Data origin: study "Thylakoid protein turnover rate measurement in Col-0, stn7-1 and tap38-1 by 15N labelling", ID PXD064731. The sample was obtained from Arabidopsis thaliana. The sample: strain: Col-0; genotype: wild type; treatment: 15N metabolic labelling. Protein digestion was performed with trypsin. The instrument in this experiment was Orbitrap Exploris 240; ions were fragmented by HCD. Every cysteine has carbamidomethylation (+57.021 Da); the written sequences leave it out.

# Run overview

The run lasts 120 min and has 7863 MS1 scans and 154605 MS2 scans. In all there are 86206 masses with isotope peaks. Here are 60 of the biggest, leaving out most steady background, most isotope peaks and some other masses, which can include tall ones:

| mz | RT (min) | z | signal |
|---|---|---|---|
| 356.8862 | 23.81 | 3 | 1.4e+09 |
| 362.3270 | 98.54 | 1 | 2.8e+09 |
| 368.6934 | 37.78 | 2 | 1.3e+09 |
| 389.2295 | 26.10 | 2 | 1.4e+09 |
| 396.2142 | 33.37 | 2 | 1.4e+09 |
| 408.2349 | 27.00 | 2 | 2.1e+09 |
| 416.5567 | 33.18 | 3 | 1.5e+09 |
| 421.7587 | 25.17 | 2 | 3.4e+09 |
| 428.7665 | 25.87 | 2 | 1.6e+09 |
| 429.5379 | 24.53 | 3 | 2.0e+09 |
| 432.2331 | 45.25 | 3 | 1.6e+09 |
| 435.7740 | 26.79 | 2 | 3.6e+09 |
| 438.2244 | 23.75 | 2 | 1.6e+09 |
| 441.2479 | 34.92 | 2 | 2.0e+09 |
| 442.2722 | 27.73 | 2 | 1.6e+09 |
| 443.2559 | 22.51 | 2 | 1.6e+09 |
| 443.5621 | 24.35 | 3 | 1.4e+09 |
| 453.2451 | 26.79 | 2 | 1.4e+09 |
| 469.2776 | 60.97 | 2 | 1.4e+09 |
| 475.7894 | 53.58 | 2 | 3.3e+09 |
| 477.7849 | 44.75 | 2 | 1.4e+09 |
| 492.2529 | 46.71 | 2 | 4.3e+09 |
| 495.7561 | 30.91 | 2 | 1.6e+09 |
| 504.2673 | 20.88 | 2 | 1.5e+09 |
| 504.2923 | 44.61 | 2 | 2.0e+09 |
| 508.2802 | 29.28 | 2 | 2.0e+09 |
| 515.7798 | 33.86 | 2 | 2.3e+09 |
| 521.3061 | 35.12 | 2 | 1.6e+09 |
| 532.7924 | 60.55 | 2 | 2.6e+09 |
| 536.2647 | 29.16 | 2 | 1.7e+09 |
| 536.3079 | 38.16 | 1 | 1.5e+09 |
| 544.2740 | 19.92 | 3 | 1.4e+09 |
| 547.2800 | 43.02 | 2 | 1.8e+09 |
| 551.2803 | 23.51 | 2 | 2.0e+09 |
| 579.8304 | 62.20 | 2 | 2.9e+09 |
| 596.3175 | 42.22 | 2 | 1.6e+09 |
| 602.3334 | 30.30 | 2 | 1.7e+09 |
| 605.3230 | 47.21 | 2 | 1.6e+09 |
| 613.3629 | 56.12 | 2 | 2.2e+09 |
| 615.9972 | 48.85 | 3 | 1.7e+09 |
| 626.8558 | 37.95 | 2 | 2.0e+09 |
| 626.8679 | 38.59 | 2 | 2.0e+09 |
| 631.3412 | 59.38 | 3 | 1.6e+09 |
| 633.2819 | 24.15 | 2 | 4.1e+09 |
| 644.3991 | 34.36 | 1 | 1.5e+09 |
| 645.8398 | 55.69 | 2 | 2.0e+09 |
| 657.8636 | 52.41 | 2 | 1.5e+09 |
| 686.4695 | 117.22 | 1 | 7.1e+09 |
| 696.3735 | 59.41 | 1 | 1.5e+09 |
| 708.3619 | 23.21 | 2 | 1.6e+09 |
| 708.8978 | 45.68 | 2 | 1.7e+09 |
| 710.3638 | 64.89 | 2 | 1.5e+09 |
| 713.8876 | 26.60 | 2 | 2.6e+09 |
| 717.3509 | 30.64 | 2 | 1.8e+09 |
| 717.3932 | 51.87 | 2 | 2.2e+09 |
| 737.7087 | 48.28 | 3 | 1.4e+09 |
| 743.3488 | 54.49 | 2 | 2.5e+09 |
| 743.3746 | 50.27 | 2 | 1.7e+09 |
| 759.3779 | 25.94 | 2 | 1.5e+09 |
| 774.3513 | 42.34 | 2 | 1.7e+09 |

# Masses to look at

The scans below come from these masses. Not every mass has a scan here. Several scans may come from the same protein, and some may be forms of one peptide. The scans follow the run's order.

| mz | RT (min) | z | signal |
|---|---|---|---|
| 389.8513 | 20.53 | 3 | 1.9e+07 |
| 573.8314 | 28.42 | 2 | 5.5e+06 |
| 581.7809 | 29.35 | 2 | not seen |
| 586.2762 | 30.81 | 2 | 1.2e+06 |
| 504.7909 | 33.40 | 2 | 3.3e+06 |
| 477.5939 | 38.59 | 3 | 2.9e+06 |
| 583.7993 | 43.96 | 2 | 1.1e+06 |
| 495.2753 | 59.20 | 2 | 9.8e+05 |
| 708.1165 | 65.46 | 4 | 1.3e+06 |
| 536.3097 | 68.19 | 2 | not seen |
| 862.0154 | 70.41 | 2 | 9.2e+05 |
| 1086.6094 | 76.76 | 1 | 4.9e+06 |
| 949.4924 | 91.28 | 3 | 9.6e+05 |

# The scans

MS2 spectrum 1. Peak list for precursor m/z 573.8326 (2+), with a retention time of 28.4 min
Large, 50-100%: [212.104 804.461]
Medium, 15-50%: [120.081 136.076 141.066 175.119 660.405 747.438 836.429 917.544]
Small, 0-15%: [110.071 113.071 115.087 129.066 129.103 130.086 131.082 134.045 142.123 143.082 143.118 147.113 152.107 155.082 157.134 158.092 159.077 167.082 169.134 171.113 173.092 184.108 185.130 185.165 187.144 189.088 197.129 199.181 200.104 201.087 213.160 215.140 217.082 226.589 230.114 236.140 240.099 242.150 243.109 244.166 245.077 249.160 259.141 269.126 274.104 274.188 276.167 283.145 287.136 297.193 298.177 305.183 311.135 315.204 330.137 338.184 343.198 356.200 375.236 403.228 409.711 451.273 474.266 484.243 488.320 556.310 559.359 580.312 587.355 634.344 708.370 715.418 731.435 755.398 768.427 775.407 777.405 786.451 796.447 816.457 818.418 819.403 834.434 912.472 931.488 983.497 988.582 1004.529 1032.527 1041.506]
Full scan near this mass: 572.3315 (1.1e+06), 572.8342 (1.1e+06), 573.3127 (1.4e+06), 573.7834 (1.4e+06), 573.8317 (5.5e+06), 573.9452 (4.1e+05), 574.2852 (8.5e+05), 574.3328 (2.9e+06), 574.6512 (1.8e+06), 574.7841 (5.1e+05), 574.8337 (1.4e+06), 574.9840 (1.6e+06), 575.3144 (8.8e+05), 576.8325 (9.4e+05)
Candidate: GTALGSTALVTR
Estimated confidence: almost certain
Close rivals: n/a
Identified fragments:
175.119,y1
276.167,y2
375.236,y3
488.320,y4
559.359,y5
660.405,y6
747.438,y7
804.461,y8
917.544,y9
988.582,y10
159.077,b2
230.114,b3
343.198,b4
158.092,y1-NH3
259.141,y2-NH3
786.451,y8-H2O
141.066,b2-H2O
212.104,b3-H2O
131.082,a2
315.204,a4
143.118,int LG-CO
155.082,int TA-H2O
157.134,int AL-CO
171.113,int LG
173.092,int TA
185.130,int AL
185.165,int LV-CO
189.088,int ST
213.160,int LV
242.150,int ALG
Probable second peptide in the scan: LTDTQLAEVR [z=2] - b2 215.140, y2 274.188, y3 403.228, y4 474.266, y5 587.355, y7 816.457, y8 931.488

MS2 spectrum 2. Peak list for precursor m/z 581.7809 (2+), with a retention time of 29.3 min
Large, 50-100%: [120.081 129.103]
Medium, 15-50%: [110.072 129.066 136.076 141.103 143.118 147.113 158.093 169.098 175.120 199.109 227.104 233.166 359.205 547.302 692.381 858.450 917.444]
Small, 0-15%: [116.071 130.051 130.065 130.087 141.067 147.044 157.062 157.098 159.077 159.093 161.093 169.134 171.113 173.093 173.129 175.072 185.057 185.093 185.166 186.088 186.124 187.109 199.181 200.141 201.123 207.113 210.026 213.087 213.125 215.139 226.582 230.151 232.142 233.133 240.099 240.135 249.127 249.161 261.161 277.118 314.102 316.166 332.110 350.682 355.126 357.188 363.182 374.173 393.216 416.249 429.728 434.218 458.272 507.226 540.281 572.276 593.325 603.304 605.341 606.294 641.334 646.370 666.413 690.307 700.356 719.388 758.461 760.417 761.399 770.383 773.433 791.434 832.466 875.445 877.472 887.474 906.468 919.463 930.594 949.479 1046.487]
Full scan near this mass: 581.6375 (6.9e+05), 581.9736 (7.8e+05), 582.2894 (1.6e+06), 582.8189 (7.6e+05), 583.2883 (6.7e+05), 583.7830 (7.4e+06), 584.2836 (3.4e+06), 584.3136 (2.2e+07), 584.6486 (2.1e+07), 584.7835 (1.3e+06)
Candidate: TGEDNVLAMGR
Estimated confidence: highly likely
Close rivals: n/a
Identified fragments:
175.120,y1
232.142,y2
363.182,y3
434.218,y4
547.302,y5
646.370,y6
760.417,y7
875.445,y8
159.077,b2
158.093,y1-NH3
141.067,b2-H2O

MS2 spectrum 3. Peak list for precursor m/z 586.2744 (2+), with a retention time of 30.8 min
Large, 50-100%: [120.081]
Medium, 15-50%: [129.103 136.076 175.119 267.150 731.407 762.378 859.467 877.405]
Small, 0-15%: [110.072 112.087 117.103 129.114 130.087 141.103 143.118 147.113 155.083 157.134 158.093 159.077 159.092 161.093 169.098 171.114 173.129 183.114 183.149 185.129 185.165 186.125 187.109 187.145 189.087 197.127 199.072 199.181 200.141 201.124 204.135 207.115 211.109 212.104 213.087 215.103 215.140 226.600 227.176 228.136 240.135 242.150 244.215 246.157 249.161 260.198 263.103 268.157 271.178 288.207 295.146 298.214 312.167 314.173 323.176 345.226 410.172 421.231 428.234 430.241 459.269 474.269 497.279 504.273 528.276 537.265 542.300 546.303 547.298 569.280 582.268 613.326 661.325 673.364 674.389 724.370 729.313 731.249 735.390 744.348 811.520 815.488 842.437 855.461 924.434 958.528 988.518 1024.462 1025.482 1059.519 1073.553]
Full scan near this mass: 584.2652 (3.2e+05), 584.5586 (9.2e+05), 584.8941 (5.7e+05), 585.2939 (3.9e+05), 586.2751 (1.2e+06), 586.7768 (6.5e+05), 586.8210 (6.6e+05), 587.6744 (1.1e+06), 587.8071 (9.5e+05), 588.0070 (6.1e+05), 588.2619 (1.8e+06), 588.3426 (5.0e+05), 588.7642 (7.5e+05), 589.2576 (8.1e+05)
Candidate: FFDTDSGNIR
Estimated confidence: almost certain
Close rivals: n/a
Identified fragments:
175.119,y1
288.207,y2
459.269,y4
546.303,y5
661.325,y6
762.378,y7
877.405,y8
1024.462,y9
295.146,b2
410.172,b3
158.093,y1-NH3
271.178,y2-NH3
267.150,a2
200.141,int NI-CO
228.136,int NI
263.103,int FD
112.087,R-NH3 immonium
120.081,F immonium
129.114,R immonium
Probable second peptide in the scan: VDVQGSIEAVR [z=2] - b2 215.103, b3 314.173, y3 345.226, y4 474.269, y6 674.389, y7 731.407, y8 859.467

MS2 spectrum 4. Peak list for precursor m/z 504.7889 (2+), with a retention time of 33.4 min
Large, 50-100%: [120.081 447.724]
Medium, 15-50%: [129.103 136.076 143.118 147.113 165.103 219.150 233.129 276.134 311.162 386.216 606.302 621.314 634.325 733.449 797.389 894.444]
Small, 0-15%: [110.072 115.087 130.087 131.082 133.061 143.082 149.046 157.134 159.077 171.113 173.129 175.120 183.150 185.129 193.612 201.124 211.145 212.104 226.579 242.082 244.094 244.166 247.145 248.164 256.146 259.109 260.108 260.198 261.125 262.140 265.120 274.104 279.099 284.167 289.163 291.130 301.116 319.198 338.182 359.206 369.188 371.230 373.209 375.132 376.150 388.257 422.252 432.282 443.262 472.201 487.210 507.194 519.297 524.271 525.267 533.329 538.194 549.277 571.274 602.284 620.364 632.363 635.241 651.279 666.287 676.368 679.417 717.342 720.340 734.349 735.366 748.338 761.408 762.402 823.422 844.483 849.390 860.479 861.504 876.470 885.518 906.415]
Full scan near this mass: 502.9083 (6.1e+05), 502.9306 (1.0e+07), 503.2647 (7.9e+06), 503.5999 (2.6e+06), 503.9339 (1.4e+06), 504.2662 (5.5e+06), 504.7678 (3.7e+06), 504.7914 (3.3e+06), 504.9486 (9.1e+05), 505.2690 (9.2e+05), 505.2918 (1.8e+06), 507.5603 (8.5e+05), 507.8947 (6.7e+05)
Candidate: FQISTLATK
Estimated confidence: almost certain
Close rivals: n/a
Identified fragments:
147.113,y1
248.164,y2
319.198,y3
432.282,y4
533.329,y5
620.364,y6
733.449,y7
861.504,y8
276.134,b2
761.408,b7
129.103,y1-H2O
130.087,y1-NH3
844.483,y8-NH3
422.252,y8-H2O++
259.109,b2-NH3
373.209,int STLA
120.081,F immonium
Probable second peptide in the scan: IPYDMQLK [z=2] - b2 211.145, y2 260.198, y3 388.257, y4 519.297, y5 634.325, b6 748.338, y6 797.389, y7 894.444

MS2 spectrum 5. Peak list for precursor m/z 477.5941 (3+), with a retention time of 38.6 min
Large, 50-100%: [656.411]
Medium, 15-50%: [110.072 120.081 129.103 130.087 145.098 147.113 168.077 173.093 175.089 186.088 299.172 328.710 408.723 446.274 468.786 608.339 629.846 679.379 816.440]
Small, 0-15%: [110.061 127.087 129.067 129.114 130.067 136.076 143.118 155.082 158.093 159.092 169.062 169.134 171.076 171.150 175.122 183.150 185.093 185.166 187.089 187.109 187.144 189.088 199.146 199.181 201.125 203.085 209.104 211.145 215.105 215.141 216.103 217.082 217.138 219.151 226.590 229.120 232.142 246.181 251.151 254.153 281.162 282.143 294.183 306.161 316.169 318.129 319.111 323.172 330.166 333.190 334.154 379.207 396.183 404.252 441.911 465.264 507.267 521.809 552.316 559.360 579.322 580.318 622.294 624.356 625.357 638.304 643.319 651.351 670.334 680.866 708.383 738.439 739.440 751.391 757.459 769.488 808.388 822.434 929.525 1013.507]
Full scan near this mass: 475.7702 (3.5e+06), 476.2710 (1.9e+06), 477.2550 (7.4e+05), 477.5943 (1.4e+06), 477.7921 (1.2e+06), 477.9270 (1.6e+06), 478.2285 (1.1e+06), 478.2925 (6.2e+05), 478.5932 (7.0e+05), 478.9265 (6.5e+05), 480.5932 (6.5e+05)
Candidate: ATTDLLHAGFTGVK
Estimated confidence: almost certain
Close rivals: n/a
Identified fragments:
147.113,y1
246.181,y2
404.252,y4
608.339,y6
679.379,y7
816.440,y8
408.723,y8++
929.525,y9
465.264,y9++
521.809,y10++
579.322,y11++
629.846,y12++
173.093,b2
129.103,y1-H2O
130.087,y1-NH3
155.082,b2-H2O
145.098,a2
318.129,int TTD
330.166,int TDL
110.072,H immonium
120.081,F immonium
Probable second peptide in the scan: QGIPLITGR [z=2] - y1 175.122, b2 186.088, y2 232.142, b3 299.172, y3 333.190, y4 446.274, y5 559.360, y6 656.411

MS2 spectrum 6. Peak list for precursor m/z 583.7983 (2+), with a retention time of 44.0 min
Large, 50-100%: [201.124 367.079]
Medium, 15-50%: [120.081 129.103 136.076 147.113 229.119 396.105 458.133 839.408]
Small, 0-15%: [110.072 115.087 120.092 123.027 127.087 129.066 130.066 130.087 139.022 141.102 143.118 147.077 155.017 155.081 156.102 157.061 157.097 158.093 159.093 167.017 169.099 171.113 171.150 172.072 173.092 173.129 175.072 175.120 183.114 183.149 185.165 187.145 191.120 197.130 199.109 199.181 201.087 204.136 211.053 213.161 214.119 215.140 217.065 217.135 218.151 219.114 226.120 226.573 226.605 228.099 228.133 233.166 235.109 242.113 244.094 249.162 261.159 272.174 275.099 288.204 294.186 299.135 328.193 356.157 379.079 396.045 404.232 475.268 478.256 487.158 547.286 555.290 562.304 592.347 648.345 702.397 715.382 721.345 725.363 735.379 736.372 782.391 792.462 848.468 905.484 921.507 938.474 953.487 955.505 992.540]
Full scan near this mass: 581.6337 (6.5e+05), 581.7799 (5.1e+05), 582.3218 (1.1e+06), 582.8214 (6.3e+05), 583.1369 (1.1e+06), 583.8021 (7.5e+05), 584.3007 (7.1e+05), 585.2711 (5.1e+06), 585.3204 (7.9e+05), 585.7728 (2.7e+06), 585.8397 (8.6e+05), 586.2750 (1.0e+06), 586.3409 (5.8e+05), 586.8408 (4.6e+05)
Candidate: DIVGGYSAWAK
Estimated confidence: almost certain
Close rivals: n/a
Identified fragments:
147.113,y1
218.151,y2
404.232,y3
475.268,y4
562.304,y5
725.363,y6
782.391,y7
839.408,y8
938.474,y9
229.119,b2
328.193,b3
129.103,y1-H2O
130.087,y1-NH3
201.124,a2
214.119,int VGG
136.076,Y immonium
159.093,W immonium
Probable second peptide in the scan: SSAESLFNLAK [z=2] - b2 175.072, y5 592.347, y7 792.462, y8 921.507, y9 992.540

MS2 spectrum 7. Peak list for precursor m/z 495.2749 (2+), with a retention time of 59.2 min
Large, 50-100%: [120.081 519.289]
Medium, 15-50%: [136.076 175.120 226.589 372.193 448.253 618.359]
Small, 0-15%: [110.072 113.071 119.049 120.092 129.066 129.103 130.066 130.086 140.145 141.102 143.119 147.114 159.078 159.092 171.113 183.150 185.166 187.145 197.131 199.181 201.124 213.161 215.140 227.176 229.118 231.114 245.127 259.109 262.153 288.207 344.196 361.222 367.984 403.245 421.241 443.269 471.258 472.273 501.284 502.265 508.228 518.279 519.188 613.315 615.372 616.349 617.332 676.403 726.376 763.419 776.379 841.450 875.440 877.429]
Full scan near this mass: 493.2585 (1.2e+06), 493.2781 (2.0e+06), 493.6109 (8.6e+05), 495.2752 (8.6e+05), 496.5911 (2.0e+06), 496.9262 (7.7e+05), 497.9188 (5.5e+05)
Candidate: (-17.03)-QFLVASVSR
Estimated confidence: almost certain
Close rivals: n/a
Identified fragments:
175.120,y1
262.153,y2
361.222,y3
448.253,y4
519.289,y5
618.359,y6
259.109,b2
372.193,b3
471.258,b4
245.127,y2-NH3
501.284,y5-H2O
502.265,y5-NH3
231.114,a2
344.196,a3
443.269,a4
143.119,int VA-CO
159.078,int AS
171.113,int VA
185.166,int LV-CO
213.161,int LV
120.081,F immonium

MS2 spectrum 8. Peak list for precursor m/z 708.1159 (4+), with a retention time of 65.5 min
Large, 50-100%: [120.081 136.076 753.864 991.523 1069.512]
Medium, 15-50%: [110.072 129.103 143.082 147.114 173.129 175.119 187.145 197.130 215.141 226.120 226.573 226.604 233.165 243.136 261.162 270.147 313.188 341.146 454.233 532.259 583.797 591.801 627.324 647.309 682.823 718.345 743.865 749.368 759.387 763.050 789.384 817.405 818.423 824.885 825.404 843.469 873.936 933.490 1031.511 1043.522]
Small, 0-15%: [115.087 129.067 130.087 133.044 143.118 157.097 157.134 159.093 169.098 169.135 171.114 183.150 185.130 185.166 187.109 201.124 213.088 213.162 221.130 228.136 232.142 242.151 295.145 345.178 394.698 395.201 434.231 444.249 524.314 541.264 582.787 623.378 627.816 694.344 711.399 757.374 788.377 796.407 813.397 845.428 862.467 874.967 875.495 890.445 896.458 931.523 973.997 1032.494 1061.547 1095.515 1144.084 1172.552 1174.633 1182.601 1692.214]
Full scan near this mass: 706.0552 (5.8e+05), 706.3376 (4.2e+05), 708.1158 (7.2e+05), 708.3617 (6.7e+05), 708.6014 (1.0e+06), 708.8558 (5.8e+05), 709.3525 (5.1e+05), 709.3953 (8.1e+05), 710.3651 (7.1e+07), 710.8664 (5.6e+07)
Candidate: SSIGVVPQDTVLFNDTIFHNIHYGR
Estimated confidence: almost certain
Close rivals: n/a
Identified fragments:
175.119,y1
232.142,y2
395.201,y3
532.259,y4
759.387,y6
896.458,y7
1043.522,y8
743.865,y12++
817.405,y13++
873.936,y14++
973.997,y16++
1031.511,y17++
1144.084,y19++
763.050,y19+++
345.178,b4
444.249,b5
270.147,b3-H2O
341.146,int PQD
541.264,int PQDTV
110.072,H immonium
120.081,F immonium
136.076,Y immonium

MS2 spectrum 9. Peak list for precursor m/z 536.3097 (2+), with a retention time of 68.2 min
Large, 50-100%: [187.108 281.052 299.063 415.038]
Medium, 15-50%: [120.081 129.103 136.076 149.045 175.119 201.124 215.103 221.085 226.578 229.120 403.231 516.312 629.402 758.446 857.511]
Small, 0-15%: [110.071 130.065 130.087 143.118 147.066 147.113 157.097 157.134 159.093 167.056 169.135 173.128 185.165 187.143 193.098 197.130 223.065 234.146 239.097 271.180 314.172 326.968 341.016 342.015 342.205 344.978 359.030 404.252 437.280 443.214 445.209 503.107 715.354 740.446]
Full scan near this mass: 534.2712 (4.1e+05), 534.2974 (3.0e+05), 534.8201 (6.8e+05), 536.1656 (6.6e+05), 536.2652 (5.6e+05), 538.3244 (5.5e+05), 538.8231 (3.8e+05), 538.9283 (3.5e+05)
Candidate: DVVELLLDR
Estimated confidence: almost certain
Close rivals: n/a
Identified fragments:
175.119,y1
403.231,y3
516.312,y4
629.402,y5
758.446,y6
857.511,y7
215.103,b2
314.172,b3
443.214,b4
187.108,a2
342.205,int VEL

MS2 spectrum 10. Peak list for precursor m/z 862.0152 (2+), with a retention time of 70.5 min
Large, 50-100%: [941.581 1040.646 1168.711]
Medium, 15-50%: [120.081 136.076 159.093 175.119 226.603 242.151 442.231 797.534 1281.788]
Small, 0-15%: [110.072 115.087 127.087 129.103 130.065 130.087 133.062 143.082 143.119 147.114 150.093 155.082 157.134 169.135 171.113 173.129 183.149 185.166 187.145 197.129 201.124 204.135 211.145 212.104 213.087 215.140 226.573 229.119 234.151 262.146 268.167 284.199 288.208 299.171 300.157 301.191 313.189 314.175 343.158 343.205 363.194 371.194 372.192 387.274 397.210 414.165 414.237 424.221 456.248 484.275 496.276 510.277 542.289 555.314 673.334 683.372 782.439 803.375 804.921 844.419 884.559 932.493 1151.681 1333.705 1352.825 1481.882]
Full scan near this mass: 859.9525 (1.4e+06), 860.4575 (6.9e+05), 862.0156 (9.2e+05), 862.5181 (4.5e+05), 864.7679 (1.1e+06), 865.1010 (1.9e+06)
Candidate: AAVEALQVGSPLSIVIR
Estimated confidence: almost certain
Close rivals: n/a
Identified fragments:
175.119,y1
288.208,y2
387.274,y3
797.534,y7
884.559,y8
941.581,y9
1040.646,y10
1168.711,y11
1281.788,y12
1352.825,y13
1481.882,y14
143.082,b2
242.151,b3
371.194,b4
442.231,b5
555.314,b6
683.372,b7
782.439,b8
1151.681,y11-NH3
424.221,b5-H2O
115.087,a2
414.237,a5
143.119,int AV-CO
171.113,int AV
173.129,int LS-CO
183.149,int PL-CO
201.124,int LS
211.145,int PL
229.119,int VE
300.157,int AVE
313.189,int ALQ
372.192,int QVGS

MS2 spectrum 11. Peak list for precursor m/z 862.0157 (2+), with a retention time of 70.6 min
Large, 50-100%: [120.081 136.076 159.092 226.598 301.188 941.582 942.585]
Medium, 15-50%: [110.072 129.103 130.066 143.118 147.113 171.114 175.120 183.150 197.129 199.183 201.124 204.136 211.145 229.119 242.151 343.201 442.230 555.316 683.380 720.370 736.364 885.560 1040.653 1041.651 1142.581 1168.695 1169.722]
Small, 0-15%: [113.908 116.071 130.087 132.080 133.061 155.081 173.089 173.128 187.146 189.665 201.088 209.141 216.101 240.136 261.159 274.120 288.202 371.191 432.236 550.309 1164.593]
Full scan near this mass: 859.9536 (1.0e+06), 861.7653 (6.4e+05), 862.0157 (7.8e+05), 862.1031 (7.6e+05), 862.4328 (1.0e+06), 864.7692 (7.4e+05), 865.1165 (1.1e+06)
The same precursor as scan 10 and at about the same time. Shared peaks include scan 10's b5, b6, b7, y1, y2, y9, y10 and y11.
Candidate: AAVEALQVGSPLSIVIR
Estimated confidence: almost certain
Close rivals: n/a
Identified fragments:
175.120,y1
288.202,y2
941.582,y9
1040.653,y10
1168.695,y11
242.151,b3
371.191,b4
442.230,b5
555.316,b6
683.380,b7
343.201,a4

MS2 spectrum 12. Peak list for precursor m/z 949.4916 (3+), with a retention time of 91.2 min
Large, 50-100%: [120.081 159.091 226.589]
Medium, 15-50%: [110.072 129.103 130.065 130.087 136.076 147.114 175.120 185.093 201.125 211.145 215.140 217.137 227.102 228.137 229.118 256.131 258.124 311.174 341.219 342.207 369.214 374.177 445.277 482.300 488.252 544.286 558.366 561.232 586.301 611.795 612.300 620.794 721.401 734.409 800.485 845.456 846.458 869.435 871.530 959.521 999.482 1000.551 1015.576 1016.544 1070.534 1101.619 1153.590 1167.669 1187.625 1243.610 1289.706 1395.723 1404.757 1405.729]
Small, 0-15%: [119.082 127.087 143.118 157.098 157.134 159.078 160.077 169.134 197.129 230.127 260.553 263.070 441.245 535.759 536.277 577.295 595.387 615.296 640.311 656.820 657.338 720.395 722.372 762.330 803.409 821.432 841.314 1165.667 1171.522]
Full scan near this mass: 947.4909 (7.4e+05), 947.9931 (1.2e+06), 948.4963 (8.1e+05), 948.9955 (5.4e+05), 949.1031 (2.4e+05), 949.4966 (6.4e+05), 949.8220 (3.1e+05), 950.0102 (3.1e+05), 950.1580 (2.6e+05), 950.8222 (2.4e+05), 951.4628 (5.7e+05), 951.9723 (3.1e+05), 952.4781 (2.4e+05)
Candidate: SPAILLCDEATSALDSTTEAEILNALK
Estimated confidence: almost certain
Close rivals: n/a
Identified fragments:
147.114,y1
445.277,y4
558.366,y5
800.485,y7
871.530,y8
1000.551,y9
1101.619,y10
1289.706,y12
1404.757,y13
185.093,b2
256.131,b3
369.214,b4
482.300,b5
595.387,b6
999.482,b9
1070.534,b10
129.103,y1-H2O
130.087,y1-NH3
157.098,a2
228.137,a3
341.219,a4

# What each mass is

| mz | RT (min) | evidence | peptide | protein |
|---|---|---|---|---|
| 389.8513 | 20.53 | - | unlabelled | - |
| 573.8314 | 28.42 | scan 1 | GTALGSTALVTR | HST |
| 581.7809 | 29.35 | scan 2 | TGEDNVLAMGR | BCHC2 |
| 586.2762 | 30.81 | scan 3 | FFDTDSGNIR | ABCB25 |
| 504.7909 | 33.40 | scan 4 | FQISTLATK | HST |
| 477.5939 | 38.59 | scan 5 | ATTDLLHAGFTGVK | STR16 |
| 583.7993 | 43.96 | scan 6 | DIVGGYSAWAK | STR16 |
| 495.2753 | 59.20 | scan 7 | (-17.03)-QFLVASVSR | CAS |
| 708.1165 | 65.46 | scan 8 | SSIGVVPQDTVLFNDTIFHNIHYGR | ABCB25 |
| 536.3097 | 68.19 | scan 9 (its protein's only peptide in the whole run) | DVVELLLDR | BHP (rests on one peptide) |
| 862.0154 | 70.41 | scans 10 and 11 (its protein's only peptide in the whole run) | AAVEALQVGSPLSIVIR | At1g56180/F14G9_20 (Q9ASV7) (rests on one peptide) |
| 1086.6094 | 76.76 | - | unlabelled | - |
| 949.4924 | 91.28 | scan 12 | SPAILLCDEATSALDSTTEAEILNALK | ABCB25 |

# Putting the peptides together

- Scans 1 and 4: 2 peptides of Homogentisate solanesyltransferase, chloroplastic (HST, Q1ACB3). These scans cover residues 105-116 and 292-300 of its 386 residues.
- Scans 3, 8 and 12: 3 peptides of ABC transporter B family member 25, mitochondrial (ABCB25, Q9LVM1). These scans cover residues 528-537, 553-577 and 633-659 of its 728 residues.
- Scans 5 and 6: 2 peptides of Thiosulfate sulfurtransferase 16, chloroplastic (STR16, Q39129). These scans cover residues 89-113 of its 120 residues.